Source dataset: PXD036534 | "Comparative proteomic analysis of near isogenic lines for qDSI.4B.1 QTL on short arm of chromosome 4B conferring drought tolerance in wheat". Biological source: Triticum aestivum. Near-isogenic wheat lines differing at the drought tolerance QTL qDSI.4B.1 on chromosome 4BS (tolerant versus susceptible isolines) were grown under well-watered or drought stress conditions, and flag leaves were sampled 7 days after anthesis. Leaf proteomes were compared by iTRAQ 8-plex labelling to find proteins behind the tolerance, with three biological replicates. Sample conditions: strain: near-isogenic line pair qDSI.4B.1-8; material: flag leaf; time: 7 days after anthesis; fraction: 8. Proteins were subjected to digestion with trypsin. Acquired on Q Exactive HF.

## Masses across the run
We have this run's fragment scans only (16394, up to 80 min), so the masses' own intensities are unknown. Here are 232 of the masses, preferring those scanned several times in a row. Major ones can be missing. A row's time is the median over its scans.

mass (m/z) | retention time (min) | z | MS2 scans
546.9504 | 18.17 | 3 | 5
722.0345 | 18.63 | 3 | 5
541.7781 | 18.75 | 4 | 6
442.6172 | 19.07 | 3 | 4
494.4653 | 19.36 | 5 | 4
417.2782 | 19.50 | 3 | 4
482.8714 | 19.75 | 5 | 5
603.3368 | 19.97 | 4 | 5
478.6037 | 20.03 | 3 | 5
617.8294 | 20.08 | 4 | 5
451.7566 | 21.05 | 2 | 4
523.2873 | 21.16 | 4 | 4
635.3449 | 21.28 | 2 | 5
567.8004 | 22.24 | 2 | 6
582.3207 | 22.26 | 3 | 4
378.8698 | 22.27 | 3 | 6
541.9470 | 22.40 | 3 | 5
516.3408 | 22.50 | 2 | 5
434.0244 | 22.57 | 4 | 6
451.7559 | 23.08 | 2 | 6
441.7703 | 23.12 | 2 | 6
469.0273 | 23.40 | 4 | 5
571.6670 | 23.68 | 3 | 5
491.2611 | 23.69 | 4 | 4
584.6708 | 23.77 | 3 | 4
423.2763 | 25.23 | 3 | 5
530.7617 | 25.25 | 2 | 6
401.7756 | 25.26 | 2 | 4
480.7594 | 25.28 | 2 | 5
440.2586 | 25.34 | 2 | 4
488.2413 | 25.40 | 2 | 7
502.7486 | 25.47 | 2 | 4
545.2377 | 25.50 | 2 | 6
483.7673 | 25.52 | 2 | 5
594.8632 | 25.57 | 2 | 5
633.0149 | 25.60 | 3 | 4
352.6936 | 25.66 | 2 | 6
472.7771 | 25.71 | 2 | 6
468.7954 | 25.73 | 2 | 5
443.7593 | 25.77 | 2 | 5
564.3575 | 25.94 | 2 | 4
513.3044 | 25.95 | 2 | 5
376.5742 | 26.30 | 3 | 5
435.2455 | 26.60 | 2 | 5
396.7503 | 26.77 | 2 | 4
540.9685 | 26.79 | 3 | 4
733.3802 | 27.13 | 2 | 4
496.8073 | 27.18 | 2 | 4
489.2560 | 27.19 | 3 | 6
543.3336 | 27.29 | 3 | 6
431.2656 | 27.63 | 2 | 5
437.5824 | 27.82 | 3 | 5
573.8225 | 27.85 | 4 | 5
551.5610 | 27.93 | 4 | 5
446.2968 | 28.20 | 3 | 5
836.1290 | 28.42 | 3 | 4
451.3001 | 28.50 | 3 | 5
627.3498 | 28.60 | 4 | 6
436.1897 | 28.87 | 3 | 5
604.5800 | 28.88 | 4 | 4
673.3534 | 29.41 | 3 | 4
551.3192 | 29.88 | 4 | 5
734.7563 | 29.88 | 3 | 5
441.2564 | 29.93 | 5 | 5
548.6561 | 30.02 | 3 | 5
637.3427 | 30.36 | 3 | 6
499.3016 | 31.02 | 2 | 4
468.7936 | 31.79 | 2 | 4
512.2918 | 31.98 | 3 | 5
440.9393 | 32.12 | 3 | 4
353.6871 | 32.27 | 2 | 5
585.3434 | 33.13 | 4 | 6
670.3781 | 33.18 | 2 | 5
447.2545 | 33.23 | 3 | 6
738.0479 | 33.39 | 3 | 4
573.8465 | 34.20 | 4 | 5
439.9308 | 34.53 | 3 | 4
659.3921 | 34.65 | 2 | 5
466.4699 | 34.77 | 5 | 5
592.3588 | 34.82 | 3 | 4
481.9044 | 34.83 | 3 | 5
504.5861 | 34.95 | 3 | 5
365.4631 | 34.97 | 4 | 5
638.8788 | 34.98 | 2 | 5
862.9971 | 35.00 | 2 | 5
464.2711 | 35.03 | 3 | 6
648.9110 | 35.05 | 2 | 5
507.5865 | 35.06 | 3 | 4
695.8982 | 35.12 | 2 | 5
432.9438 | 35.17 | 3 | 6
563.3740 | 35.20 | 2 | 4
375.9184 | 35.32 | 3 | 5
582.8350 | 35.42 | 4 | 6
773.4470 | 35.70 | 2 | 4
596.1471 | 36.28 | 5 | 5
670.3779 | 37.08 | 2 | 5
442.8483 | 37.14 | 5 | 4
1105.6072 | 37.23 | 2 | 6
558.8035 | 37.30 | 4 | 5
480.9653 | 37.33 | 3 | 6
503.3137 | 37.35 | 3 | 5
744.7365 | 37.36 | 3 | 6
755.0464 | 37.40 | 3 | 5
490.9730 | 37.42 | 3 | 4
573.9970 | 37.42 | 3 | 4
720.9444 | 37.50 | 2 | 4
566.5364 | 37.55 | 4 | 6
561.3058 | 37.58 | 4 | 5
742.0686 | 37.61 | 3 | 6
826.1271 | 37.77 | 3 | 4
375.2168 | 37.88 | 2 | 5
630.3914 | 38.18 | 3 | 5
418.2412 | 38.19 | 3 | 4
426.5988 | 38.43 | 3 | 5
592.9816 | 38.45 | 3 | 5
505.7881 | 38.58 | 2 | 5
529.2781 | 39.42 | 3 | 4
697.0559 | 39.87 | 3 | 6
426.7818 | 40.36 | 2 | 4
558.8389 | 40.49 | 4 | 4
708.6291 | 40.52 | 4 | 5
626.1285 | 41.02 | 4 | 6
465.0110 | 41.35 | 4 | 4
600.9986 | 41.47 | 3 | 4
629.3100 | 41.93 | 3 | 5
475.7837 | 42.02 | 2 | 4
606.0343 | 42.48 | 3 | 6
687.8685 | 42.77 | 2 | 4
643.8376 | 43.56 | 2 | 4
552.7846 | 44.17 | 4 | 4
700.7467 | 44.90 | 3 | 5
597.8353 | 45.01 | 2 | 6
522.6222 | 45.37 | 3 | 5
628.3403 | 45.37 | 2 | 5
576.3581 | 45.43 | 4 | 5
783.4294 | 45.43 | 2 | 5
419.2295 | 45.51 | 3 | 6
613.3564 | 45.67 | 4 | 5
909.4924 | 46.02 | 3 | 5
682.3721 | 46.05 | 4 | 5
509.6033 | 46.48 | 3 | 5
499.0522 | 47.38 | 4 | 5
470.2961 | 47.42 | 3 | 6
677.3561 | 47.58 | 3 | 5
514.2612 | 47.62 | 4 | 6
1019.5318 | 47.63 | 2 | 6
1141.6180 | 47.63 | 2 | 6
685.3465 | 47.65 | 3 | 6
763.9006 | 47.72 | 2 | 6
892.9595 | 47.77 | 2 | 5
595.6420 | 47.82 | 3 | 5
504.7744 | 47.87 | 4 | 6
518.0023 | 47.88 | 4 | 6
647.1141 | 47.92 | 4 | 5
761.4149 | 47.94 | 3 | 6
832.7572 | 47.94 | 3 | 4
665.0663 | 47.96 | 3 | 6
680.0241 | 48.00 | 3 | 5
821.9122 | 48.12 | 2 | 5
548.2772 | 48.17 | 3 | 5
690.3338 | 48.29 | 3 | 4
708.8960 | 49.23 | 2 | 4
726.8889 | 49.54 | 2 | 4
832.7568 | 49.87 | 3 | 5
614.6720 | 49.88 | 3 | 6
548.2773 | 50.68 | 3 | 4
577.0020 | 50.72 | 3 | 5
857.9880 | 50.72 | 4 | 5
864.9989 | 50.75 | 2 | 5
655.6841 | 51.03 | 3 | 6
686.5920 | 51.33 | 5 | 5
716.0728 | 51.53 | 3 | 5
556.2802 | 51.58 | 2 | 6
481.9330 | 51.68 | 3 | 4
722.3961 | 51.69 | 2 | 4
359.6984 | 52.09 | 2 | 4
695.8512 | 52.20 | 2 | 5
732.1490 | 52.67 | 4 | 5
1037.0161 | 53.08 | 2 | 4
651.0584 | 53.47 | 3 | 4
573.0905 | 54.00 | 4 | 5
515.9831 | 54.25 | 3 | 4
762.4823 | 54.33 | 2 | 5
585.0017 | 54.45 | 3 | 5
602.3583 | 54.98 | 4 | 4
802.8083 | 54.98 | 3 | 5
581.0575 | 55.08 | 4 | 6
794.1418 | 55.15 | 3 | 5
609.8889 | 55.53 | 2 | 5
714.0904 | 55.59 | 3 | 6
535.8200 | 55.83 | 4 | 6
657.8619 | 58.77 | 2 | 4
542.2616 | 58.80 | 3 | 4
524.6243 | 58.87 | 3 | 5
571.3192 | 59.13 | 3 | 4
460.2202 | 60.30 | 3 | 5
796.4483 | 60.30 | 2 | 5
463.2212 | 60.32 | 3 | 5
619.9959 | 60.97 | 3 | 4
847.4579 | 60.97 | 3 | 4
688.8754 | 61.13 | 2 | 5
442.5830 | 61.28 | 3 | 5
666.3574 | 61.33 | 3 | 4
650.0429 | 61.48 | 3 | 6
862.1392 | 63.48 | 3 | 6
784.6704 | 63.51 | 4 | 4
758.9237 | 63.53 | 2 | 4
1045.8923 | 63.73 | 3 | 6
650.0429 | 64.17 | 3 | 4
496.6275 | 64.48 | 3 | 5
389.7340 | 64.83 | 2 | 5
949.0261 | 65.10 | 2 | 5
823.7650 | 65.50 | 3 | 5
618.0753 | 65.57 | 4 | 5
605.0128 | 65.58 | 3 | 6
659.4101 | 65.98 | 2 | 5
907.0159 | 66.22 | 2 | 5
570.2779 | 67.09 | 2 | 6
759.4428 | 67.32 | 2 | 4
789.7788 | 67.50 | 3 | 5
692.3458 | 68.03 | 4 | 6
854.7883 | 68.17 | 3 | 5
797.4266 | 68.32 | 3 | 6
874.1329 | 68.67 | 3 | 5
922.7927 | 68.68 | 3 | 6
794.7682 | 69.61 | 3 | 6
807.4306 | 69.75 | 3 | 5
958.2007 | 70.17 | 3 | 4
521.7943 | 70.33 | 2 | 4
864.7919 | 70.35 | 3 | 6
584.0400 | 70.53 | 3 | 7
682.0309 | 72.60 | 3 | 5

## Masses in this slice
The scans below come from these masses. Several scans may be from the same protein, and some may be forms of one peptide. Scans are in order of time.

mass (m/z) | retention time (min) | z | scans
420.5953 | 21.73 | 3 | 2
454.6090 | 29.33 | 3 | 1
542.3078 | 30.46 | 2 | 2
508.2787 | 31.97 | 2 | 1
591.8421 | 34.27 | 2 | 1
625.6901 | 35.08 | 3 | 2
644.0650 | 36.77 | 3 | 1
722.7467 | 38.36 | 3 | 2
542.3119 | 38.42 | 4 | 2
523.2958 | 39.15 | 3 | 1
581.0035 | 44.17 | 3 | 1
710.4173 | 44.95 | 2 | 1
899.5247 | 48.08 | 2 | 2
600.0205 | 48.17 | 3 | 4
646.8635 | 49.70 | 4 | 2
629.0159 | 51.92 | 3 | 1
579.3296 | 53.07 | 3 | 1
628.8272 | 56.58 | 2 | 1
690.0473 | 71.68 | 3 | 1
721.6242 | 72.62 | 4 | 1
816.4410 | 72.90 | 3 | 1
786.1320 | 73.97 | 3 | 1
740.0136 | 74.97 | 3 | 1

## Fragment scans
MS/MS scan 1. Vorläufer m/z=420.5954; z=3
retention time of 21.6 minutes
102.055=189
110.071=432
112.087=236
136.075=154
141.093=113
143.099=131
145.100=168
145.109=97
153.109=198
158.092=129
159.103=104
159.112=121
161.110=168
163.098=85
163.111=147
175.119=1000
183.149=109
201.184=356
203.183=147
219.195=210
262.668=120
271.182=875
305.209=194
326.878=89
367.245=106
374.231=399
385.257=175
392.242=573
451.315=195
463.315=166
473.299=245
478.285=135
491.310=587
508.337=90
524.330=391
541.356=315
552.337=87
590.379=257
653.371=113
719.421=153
Annotated peaks:
ion	m/z
y1	175.119
y4	541.356
y4^2	271.182
b1	392.242
b2	491.310
b3	590.379
b4	719.421
y1-NH3	158.092
y4-NH3	524.330
y4-NH3^2	262.668
y5-NH3	653.371
b2-H2O	473.299
a2	463.315
internal PIR	367.245
imm(E)	102.055
imm(R-NH3)	112.087
intact tag	305.209
Possible peptides:
1) (itraq8)-SVVEPIRR (prob. 0.99)

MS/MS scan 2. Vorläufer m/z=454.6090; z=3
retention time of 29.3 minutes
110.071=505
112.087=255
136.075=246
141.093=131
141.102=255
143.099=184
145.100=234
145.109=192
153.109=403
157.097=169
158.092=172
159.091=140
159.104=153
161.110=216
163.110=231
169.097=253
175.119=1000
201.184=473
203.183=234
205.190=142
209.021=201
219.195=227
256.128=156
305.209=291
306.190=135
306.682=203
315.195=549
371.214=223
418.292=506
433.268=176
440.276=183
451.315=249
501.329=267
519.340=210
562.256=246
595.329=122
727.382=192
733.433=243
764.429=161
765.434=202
Annotated peaks:
ion	m/z
y1	175.119
y4	501.329
y5^2	315.195
b1	418.292
b2	519.340
b4	733.433
y1-NH3	158.092
y3-NH3	371.214
y5-NH3^2	306.682
y6-NH3	727.382
imm(R-NH3)	112.087
intact tag	305.209
Possible peptides:
1) (itraq8)-LTVDQLGRR (prob. 0.99)

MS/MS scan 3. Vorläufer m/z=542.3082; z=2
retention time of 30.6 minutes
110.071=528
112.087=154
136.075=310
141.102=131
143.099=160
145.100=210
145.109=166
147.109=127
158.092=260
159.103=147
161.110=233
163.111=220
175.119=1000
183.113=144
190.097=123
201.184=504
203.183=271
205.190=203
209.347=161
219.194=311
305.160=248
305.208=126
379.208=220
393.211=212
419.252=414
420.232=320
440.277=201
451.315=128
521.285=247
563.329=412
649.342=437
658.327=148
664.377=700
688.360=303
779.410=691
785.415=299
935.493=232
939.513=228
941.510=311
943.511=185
Annotated peaks:
ion	m/z
y1	175.119
y5	563.329
y6	664.377
b1	420.232
b2	521.285
b4	649.342
y1-NH3	158.092
y2-NH3	305.160
imm(R-NH3)	112.087
Possible peptides:
1) (itraq8)-DTAGIFR (prob. 0.95)

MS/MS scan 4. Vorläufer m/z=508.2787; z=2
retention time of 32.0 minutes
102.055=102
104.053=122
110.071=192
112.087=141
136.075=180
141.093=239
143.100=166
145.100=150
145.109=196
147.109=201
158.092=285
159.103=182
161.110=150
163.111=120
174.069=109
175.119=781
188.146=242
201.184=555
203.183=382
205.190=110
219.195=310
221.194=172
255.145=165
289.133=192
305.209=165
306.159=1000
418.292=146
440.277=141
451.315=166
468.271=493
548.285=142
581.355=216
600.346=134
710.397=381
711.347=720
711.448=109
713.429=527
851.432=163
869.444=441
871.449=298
Annotated peaks: -
Possible peptides: not identified

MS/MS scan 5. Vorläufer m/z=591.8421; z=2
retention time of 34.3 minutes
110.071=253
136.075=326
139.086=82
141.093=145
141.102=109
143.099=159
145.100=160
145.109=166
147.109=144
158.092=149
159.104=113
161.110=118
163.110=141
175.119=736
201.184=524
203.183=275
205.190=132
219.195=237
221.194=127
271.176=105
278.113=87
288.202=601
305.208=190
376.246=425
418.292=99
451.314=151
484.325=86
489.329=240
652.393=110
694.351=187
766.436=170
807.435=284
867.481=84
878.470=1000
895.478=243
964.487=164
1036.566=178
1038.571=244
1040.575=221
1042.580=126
Annotated peaks:
ion	m/z
y1	175.119
y2	288.202
y5	694.351
y6	807.435
b1	376.246
b2	489.329
b3	652.393
b4	766.436
b5	895.478
y1-NH3	158.092
y2-NH3	271.176
a5	867.481
internal YN	278.113
imm(Y)	136.075
intact tag	305.208
Possible peptides:
1) (itraq8)-ALYNEIR (prob. 0.99)

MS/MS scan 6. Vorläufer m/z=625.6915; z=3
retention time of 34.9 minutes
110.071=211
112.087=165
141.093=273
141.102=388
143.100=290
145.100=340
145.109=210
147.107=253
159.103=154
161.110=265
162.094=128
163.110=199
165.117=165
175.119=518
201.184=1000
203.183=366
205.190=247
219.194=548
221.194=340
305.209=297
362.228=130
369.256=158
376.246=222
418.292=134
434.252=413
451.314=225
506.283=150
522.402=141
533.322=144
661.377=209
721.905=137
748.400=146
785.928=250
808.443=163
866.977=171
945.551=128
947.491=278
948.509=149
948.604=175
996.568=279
Annotated peaks:
ion	m/z
y1	175.119
y5	996.568
b1	434.252
b2	533.322
b4	661.377
b5	808.443
imm(R-NH3)	112.087
intact tag	305.209
Possible peptides:
1) (itraq8)-EVAGFAPYEK(itraq8)R (prob. 0.99)

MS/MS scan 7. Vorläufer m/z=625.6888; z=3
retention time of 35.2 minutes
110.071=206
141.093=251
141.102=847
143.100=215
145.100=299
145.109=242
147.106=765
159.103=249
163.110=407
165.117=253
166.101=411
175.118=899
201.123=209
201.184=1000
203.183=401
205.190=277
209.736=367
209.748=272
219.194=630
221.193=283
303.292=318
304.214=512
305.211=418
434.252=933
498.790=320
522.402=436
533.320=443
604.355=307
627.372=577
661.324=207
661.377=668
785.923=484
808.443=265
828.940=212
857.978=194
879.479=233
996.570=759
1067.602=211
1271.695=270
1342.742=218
Same precursor as scan 6 and at about the same time. Shared peaks include that scan's b1, b2, b4, b5, y1 and y5.
Annotated peaks:
ion	m/z
y1	175.118
y2^2	304.214
y5	996.570
y5^2	498.790
y6	1067.602
y8	1271.695
y9	1342.742
b1	434.252
b2	533.320
b3	604.355
b4	661.377
b5	808.443
b6	879.479
intact tag	305.211
Possible peptides:
1) (itraq8)-EVAGFAPYEK(itraq8)R (prob. 0.99)

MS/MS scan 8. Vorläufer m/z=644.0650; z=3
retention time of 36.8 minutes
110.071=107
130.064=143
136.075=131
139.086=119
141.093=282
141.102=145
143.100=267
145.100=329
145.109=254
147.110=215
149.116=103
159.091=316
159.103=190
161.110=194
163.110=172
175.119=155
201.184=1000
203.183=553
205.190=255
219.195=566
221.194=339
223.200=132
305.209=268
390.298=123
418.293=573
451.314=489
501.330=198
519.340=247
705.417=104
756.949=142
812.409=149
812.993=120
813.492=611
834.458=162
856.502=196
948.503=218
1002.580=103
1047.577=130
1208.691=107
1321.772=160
Annotated peaks:
ion	m/z
y1	451.314
y7^2	756.949
b1	418.293
b2	519.340
b3	705.417
b4	834.458
b5	948.503
b6	1047.577
b2-H2O	501.330
a1	390.298
imm(W)	159.091
intact tag	305.209
Possible peptides:
1) (itraq8)-LTWENVK(itraq8)K(itraq8) (prob. 0.99)

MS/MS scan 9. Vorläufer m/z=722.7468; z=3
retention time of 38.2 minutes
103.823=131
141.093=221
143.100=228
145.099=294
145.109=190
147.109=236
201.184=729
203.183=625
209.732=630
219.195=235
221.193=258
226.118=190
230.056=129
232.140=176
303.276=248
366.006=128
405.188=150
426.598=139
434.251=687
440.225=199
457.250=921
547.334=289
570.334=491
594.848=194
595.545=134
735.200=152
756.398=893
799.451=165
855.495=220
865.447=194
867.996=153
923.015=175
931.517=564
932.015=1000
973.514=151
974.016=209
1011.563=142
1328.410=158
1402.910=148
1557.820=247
Annotated peaks:
ion	m/z
y2	232.140
y4	457.250
y5	570.334
y7	756.398
y8^2	594.848
b1	434.251
b2	547.334
b6	865.447
b11^2	855.495
y4-NH3	440.225
Possible peptides:
1) (itraq8)-ELSGSSLK(itraq8)GELPQGR (prob. 0.99)

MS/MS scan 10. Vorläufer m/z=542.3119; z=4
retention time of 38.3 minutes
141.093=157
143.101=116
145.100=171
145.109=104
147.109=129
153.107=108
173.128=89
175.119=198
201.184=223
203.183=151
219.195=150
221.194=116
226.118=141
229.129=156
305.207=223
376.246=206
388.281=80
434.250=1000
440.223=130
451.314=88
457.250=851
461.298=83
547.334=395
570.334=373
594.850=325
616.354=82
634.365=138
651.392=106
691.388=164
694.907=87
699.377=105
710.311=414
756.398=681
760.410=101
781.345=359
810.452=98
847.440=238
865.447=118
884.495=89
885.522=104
Same neutral mass as scan 9, at another charge and at about the same time. The peaks in common include that scan's b1, b2, b6, y4, y5, y7 and y8^2.
Annotated peaks:
ion	m/z
y1	175.119
y4	457.250
y4^2	229.129
y5	570.334
y6	699.377
y7	756.398
y8^2	594.850
y9^2	651.392
y10^2	694.907
y13^2	810.452
b1	434.250
b2	547.334
b3	634.365
b4	691.388
b6	865.447
y4-NH3	440.223
b3-H2O	616.354
b5-H2O	760.410
b6-H2O	847.440
internal PQ	226.118
Possible peptides:
1) (itraq8)-ELSGSSLK(itraq8)GELPQGR (prob. 0.99)

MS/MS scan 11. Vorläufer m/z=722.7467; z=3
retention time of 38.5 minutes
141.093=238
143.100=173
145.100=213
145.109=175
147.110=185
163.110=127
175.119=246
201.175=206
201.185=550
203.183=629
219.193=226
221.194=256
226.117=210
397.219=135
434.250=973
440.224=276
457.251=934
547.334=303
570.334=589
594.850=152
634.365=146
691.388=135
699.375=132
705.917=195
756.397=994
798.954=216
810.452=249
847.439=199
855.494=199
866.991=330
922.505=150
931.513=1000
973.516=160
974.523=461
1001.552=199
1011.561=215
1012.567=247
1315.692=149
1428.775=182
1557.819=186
Same neutral mass as scan 10, at another charge and at about the same time. Shared peaks include that scan's b4, y1, y4, y5, y6, y7, y8^2 and y13^2.
Annotated peaks:
ion	m/z
y1	175.119
y4	457.251
y5	570.334
y6	699.375
y7	756.397
y8^2	594.850
y13^2	810.452
y14^2	866.991
b1	434.250
b2	547.334
b3	634.365
b4	691.388
b8^2	705.917
b10^2	798.954
b11^2	855.494
y4-NH3	440.224
b6-H2O	847.439
internal PQ	226.117
Possible peptides:
1) (itraq8)-ELSGSSLK(itraq8)GELPQGR (prob. 0.99)

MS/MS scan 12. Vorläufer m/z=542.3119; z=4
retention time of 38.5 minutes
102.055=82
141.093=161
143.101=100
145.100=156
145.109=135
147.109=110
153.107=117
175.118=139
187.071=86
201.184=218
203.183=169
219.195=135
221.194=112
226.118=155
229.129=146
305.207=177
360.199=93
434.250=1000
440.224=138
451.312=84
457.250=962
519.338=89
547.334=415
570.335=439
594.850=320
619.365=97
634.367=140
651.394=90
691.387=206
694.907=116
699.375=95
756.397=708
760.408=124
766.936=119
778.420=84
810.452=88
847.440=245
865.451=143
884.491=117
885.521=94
Same precursor as scan 10 and at about the same time. Recurring here: scan 10's y4^2, y5, y6, y7, y8^2, y9^2, y10^2 and y13^2.
Annotated peaks:
ion	m/z
y1	175.118
y3	360.199
y4	457.250
y4^2	229.129
y5	570.335
y6	699.375
y7	756.397
y8^2	594.850
y9^2	651.394
y10^2	694.907
y12^2	766.936
y13^2	810.452
b1	434.250
b2	547.334
b3	634.367
b4	691.387
b5	778.420
b6	865.451
y4-NH3	440.224
b5-H2O	760.408
b6-H2O	847.440
a2	519.338
internal GE	187.071
internal PQ	226.118
internal K(itraq8)GE	619.365
imm(E)	102.055
Possible peptides:
1) (itraq8)-ELSGSSLK(itraq8)GELPQGR (prob. 0.99)

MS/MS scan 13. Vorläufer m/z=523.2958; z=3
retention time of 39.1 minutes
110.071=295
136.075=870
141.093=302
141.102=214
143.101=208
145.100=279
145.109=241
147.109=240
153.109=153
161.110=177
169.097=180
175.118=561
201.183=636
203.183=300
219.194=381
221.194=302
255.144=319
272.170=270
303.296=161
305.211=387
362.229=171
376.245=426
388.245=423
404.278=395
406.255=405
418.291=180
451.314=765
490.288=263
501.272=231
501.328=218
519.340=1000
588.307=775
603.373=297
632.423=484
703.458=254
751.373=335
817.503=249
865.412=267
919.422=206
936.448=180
Annotated peaks:
ion	m/z
y1	175.118
y2	272.170
y4	501.272
y5	588.307
y6	751.373
y7	865.412
y8	936.448
b1	406.255
b2	519.340
b3	632.423
b4	703.458
b5	817.503
y2-NH3	255.144
y8-NH3	919.422
b2-H2O	501.328
imm(Y)	136.075
intact tag	305.211
Possible peptides:
1) (itraq8)-TLLANYSQTPR (prob. 0.99)

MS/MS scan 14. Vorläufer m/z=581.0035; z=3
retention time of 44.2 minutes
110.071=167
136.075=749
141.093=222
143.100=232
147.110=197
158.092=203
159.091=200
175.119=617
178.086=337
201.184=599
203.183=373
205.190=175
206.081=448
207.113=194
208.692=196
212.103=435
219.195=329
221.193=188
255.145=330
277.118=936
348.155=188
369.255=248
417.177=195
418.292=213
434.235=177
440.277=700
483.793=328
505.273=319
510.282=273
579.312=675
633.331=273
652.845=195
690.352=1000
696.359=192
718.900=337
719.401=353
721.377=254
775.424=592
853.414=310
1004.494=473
Annotated peaks:
ion	m/z
y1	175.119
y6	775.424
y9	1004.494
b1^2	369.255
b4^2	483.793
y1-NH3	158.092
y2-NH3	255.145
imm(W)	159.091
Possible peptides:
1) (itraq8)-K(itraq8)GGDLGWFPR (prob. 0.90)

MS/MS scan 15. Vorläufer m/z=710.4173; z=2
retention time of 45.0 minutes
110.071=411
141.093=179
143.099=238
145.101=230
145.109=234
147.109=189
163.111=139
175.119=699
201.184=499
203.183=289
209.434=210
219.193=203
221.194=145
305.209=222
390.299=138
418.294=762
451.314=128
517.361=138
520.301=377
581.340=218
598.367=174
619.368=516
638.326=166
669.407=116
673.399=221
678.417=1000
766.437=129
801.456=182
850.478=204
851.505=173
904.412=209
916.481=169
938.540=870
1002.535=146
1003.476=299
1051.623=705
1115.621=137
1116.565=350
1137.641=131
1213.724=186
Annotated peaks:
ion	m/z
y1	175.119
y5	598.367
y6	669.407
y9	1002.535
b1	418.294
y5-NH3	581.340
y8-CH4SO	851.505
y9-CH4SO	938.540
a1	390.299
precursor-CH4SO^2	678.417
Possible peptides:
1) (itraq8)-ISM(ox)VAPNLVR (prob. 0.90)

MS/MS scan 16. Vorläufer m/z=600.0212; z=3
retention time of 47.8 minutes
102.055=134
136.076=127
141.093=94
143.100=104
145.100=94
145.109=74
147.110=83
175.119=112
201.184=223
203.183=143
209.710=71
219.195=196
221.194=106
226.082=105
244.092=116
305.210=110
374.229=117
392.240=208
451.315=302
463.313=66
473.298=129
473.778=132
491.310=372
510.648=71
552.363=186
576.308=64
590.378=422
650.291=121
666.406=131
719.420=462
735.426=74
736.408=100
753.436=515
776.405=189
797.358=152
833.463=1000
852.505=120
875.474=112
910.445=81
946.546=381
Annotated peaks:
ion	m/z
y1	451.315
y2	552.363
y3	666.406
y4	753.436
y5	852.505
b1	392.240
b2	491.310
b3	590.378
b4	719.420
b5	833.463
b6	946.546
y4-H2O	735.426
y4-NH3	736.408
b2-H2O	473.298
a2	463.313
internal EN-H2O	226.082
internal EN	244.092
imm(E)	102.055
intact tag	305.210
Possible peptides:
1) (itraq8)-SVVENLVSNTK(itraq8) (prob. 0.99)

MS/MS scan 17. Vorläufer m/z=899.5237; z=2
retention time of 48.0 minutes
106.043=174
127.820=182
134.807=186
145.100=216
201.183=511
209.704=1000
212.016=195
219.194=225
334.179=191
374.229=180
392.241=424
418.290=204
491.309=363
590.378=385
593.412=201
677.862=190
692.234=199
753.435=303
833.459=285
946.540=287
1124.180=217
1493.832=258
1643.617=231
Same neutral mass as scan 16, in a different charge state and at about the same time. Shared peaks include that scan's b1, b2, b3, b5, b6 and y4.
Annotated peaks:
ion	m/z
y4	753.435
b1	392.241
b2	491.309
b3	590.378
b5	833.459
b6	946.540
Possible peptides:
1) (itraq8)-SVVENLVSNTK(itraq8) (prob. 0.90)

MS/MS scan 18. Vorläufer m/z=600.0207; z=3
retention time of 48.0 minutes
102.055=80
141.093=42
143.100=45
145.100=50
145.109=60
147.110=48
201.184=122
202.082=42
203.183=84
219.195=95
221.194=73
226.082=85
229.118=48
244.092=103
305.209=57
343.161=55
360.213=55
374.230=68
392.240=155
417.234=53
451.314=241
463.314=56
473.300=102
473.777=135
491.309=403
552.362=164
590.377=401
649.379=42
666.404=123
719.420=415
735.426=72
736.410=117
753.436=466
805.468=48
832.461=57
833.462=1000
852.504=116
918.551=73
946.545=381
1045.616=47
Same precursor as scan 16 and at about the same time. Shared peaks include scan 16's b4, b5, b6, y1, y2, y3, y4 and y5.
Annotated peaks:
ion	m/z
y1	451.314
y2	552.362
y3	666.404
y4	753.436
y5	852.504
b1	392.240
b2	491.309
b3	590.377
b4	719.420
b5	833.462
b6	946.545
b7	1045.616
y3-NH3	649.379
y4-H2O	735.426
y4-NH3	736.410
b2-H2O	473.300
a2	463.314
a5	805.468
a6	918.551
internal SN	202.082
internal EN-H2O	226.082
internal VE	229.118
internal EN	244.092
internal VEN	343.161
imm(E)	102.055
intact tag	305.209
Possible peptides:
1) (itraq8)-SVVENLVSNTK(itraq8) (prob. 0.99)

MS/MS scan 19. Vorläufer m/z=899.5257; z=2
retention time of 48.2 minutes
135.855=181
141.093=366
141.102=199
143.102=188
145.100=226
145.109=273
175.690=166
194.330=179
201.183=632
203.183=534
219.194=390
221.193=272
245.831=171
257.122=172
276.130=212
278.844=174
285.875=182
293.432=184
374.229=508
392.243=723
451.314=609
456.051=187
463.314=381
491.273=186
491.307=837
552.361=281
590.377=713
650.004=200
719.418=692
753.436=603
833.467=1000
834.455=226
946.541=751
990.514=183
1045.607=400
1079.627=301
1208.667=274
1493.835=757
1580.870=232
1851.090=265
Same neutral mass as scan 18, at another charge and at about the same time. Recurring here: that scan's b3, b4, b5, b6, b7, y1, y2 and y4.
Annotated peaks:
ion	m/z
y1	451.314
y2	552.361
y4	753.436
y7	1079.627
y8	1208.667
b1	392.243
b2	491.307
b3	590.377
b4	719.418
b5	833.467
b6	946.541
b7	1045.607
a2	463.314
Possible peptides:
1) (itraq8)-SVVENLVSNTK(itraq8) (prob. 0.99)

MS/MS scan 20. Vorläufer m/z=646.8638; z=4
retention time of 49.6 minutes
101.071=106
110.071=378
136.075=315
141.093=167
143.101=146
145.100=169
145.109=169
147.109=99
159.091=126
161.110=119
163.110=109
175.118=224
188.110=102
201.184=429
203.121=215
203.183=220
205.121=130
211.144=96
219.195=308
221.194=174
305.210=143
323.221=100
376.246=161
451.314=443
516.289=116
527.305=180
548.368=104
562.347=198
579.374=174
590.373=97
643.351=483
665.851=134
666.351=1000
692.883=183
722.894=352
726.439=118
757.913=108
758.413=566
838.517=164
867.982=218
Annotated peaks:
ion	m/z
y1	451.314
y2	579.374
y3	726.439
b4^2	527.305
b6^2	666.351
b7^2	722.894
b8^2	758.413
y2-NH3	562.347
imm(Q)	101.071
imm(Y)	136.075
intact tag	305.210
Possible peptides:
1) (itraq8)-NSK(itraq8)DYDIAIETFQK(itraq8) (prob. 0.99)

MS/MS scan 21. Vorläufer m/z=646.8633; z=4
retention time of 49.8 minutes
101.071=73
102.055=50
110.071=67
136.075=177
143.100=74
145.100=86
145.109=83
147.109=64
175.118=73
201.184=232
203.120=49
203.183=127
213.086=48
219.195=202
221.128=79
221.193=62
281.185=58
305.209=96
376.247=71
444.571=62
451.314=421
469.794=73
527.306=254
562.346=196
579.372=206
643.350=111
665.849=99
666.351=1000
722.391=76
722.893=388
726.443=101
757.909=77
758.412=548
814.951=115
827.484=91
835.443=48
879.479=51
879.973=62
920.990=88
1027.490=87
The same precursor as scan 20 and at about the same time. Shared peaks include scan 20's b4^2, b6^2, b7^2, b8^2, y1, y2 and y3.
Annotated peaks:
ion	m/z
y1	451.314
y2	579.372
y3	726.443
y4	827.484
b3^2	469.794
b4^2	527.306
b6^2	666.351
b7^2	722.893
b8^2	758.412
b9^2	814.951
b10^2	879.479
y2-NH3	562.346
b11-H2O^2	920.990
imm(Q)	101.071
imm(E)	102.055
imm(Y)	136.075
intact tag	305.209
b10^2+i	879.973
Possible peptides:
1) (itraq8)-NSK(itraq8)DYDIAIETFQK(itraq8) (prob. 0.99)

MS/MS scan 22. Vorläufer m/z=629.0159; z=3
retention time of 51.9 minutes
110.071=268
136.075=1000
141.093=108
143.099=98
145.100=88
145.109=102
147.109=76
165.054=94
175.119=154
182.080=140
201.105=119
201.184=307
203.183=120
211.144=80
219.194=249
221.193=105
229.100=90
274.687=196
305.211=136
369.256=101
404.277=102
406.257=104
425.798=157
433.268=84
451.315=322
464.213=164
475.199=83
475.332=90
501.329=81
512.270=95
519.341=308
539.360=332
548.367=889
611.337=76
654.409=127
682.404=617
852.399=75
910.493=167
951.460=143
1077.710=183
Annotated peaks:
ion	m/z
y1	451.315
y2	548.367
y2^2	274.687
b1	406.257
b2	519.341
b3	682.404
b5	910.493
b2-H2O	501.329
a3	654.409
internal PM-CO	201.105
internal PM	229.100
imm(Y)	136.075
intact tag	305.211
Possible peptides:
1) (itraq8)-TLYPMYTYPK(itraq8) (prob. 0.99)

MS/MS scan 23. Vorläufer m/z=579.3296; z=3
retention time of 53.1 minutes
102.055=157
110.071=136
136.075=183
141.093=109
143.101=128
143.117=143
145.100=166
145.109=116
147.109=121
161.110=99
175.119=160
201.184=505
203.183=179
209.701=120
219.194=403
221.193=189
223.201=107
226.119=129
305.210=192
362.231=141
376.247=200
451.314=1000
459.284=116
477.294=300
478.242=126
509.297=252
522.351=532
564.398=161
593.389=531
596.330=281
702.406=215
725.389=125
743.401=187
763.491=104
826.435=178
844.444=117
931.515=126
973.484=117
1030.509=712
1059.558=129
Annotated peaks:
ion	m/z
y1	451.314
y2	522.351
y3	593.389
y5	763.491
b1	362.231
b2	509.297
b3	596.330
b4	743.401
b5	844.444
b6	973.484
b7	1030.509
b4-H2O	725.389
b5-H2O	826.435
imm(E)	102.055
intact tag	305.210
Possible peptides:
1) (itraq8)-GFSFTEGIAAK(itraq8) (prob. 0.99)

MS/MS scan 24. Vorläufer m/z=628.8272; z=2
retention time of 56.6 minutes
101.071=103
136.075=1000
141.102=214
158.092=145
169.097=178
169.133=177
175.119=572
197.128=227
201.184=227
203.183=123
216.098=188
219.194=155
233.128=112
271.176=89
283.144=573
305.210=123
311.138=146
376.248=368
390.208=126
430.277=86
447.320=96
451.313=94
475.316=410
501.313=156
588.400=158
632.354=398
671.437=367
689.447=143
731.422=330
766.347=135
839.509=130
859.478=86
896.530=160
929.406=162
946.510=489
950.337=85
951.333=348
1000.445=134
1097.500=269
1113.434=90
Annotated peaks: -
Possible peptides: no confident match
Several fragments fit a peptide of similar m/z: (itraq8)-AVITVPAYFNDSQR [z=3] - y1 175.119, y3 390.208, b2 475.316, b3 588.400, b4 689.447, y6 766.347, y7 929.406, y8 1000.445, y9 1097.500

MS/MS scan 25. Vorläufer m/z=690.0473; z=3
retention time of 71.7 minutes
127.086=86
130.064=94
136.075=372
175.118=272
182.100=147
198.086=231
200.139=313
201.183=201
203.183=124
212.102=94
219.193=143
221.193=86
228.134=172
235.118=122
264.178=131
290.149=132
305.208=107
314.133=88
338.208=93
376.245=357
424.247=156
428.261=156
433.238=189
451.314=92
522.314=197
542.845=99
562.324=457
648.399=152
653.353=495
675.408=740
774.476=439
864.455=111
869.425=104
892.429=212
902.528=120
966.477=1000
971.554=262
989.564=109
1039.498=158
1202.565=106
Annotated peaks:
ion	m/z
y1	175.118
y4	522.314
y5	653.353
y7	869.425
y8	966.477
b1	376.245
b2	562.324
b3	675.408
b4	774.476
b5	902.528
b6	989.564
b6-H2O	971.554
internal VQ-CO	200.139
internal VQ	228.134
internal PH	235.118
internal PTD	314.133
intact tag	305.208
Possible peptides:
1) (itraq8)-AWLVQSIPTDMPHLR (prob. 0.99)

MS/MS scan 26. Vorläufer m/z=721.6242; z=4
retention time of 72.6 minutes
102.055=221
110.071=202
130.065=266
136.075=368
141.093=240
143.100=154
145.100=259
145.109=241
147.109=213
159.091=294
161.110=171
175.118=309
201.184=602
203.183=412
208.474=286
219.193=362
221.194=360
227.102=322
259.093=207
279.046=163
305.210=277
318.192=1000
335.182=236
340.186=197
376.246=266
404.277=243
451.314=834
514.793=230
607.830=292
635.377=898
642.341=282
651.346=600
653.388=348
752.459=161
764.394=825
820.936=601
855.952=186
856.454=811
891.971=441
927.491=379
Annotated peaks: -
Possible peptides: no confident match

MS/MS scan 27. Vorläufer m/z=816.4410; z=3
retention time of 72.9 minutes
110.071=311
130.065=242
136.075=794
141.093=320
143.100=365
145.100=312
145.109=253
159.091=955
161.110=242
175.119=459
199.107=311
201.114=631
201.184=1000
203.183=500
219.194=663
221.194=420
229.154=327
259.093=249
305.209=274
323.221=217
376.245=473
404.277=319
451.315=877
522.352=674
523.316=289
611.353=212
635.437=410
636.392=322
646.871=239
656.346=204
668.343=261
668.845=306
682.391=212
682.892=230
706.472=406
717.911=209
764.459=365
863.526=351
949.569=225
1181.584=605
Annotated peaks:
ion	m/z
y1	451.315
y2	522.352
y3	635.437
y4	706.472
y6	949.569
b1	376.245
b2	523.316
b3	636.392
b5	764.459
b6	863.526
imm(Y)	136.075
imm(W)	159.091
intact tag	305.209
Possible peptides:
1) (itraq8)-AFIAGVADDNGYGWAIAK(itraq8) (prob. 0.99)

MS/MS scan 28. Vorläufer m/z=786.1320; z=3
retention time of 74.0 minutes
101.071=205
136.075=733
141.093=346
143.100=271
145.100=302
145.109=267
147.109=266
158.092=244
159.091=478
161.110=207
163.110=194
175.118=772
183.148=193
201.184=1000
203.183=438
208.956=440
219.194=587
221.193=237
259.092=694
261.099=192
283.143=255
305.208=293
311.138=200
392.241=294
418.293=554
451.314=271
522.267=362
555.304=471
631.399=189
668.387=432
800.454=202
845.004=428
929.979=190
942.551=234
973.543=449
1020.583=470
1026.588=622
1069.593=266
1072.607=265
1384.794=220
Annotated peaks:
ion	m/z
y1	175.118
y8	973.543
y9	1072.607
y12^2	845.004
b1	392.241
b2	555.304
b3	668.387
b9^2	800.454
y1-NH3	158.092
imm(Y)	136.075
imm(W)	159.091
intact tag	305.208
Possible peptides:
1) (itraq8)-SYLPSK(itraq8)VSEIVAIWR (prob. 0.99)

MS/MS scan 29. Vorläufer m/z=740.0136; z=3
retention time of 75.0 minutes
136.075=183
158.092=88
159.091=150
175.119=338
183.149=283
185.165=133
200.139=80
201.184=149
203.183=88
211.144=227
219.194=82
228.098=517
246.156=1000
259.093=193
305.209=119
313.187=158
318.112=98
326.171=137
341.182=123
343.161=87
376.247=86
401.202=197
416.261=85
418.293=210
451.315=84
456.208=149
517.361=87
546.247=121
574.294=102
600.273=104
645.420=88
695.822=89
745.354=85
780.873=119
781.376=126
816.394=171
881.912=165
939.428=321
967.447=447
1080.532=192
Annotated peaks:
ion	m/z
y1	175.119
y2	246.156
y6	574.294
y10^2	546.247
y13^2	695.822
y14^2	745.354
y15^2	780.873
y16^2	816.394
y17^2	881.912
y18^2	939.428
b2	228.098
b3	341.182
b4	456.208
y1-NH3	158.092
a3	313.187
internal DMA	318.112
internal NID	343.161
y15^2+i	781.376
Possible peptides:
1) (ac)-ANIDMAAVLADMDRDAAADAR (prob. 0.99)

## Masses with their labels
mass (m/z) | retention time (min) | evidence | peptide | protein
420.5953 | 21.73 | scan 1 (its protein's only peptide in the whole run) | (itraq8)-SVVEPIRR | NADH:ubiquinone reductase (non-electrogenic) (A0A3B6TWX9) (rests on one peptide)
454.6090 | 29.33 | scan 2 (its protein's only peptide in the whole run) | (itraq8)-LTVDQLGRR | Uncharacterized protein (A0A9R1GR82) (rests on one peptide)
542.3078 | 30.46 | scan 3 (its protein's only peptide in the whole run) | (itraq8)-DTAGIFR | serine--tRNA ligase (A0A3B6PQS8) (rests on one peptide)
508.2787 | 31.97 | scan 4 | unknown | -
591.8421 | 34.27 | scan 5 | (itraq8)-ALYNEIR | Fiber protein Fb15 (A0A9R1I7G3)
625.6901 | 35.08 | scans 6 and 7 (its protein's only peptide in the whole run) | (itraq8)-EVAGFAPYEK(itraq8)R | 60S ribosomal protein L36 (A0A9R1I2H2) (rests on one peptide)
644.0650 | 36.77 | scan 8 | (itraq8)-LTWENVK(itraq8)K(itraq8) | Fiber protein Fb15 (A0A9R1I7G3)
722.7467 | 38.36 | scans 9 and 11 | (itraq8)-ELSGSSLK(itraq8)GELPQGR | Uncharacterized protein (A0A7H4LD01)
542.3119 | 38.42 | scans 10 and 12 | (itraq8)-ELSGSSLK(itraq8)GELPQGR | Uncharacterized protein (A0A7H4LD01)
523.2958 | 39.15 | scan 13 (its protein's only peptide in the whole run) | (itraq8)-TLLANYSQTPR | Cell division cycle 5-like protein (A0A9R1HJN6) (rests on one peptide)
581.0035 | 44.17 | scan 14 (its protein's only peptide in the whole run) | (itraq8)-K(itraq8)GGDLGWFPR | Peptidyl-prolyl cis-trans isomerase (A0A9R1H4D1) (rests on one peptide)
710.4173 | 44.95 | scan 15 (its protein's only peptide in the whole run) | (itraq8)-ISM(ox)VAPNLVR | NADH dehydrogenase [ubiquinone] iron-sulfur protein 1, mitochondrial (A0A3B6HYA0) (rests on one peptide)
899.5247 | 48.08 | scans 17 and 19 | (itraq8)-SVVENLVSNTK(itraq8) | Uncharacterized protein (A0A7H4LD01)
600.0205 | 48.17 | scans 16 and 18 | (itraq8)-SVVENLVSNTK(itraq8) | Uncharacterized protein (A0A7H4LD01)
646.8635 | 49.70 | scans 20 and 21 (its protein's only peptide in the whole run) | (itraq8)-NSK(itraq8)DYDIAIETFQK(itraq8) | HOP (rests on one peptide)
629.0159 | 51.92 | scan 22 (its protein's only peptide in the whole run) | (itraq8)-TLYPMYTYPK(itraq8) | NAD-dependent epimerase/dehydratase domain-containing protein (A0A9R1N1G3) (rests on one peptide)
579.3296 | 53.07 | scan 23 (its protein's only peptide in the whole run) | (itraq8)-GFSFTEGIAAK(itraq8) | NAD(P)-binding domain-containing protein (A0A3B6NJW6) (rests on one peptide)
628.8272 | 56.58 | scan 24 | unknown | -
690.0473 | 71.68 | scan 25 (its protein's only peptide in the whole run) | (itraq8)-AWLVQSIPTDMPHLR | PLD phosphodiesterase domain-containing protein (A0A3B6TRC0) (rests on one peptide)
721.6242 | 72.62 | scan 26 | unknown | -
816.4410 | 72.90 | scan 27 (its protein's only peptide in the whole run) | (itraq8)-AFIAGVADDNGYGWAIAK(itraq8) | enoyl-[acyl-carrier-protein] reductase (NADH) (A0A9R1NDG5) (rests on one peptide)
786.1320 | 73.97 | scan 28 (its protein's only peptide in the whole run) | (itraq8)-SYLPSK(itraq8)VSEIVAIWR | Coatomer subunit beta' (A0A9R1MFZ6) (rests on one peptide)
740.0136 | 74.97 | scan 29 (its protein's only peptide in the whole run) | (ac)-ANIDMAAVLADMDRDAAADAR | Pyruvate kinase (A0A3B6CIR4) (rests on one peptide)

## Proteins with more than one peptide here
- Scans 5 and 8: 2 peptides of Fiber protein Fb15 (CFC21_082946, A0A9R1I7G3). These scans cover residues 5-11 and 26-33 of its 87 residues.
- Scans 9, 10, 11, 12, 16, 17, 18 and 19: 2 peptides of Uncharacterized protein (CAMPLR22A2D_LOCUS1087, A0A7H4LD01). These scans cover residues 288-298 and 390-404 of its 427 residues.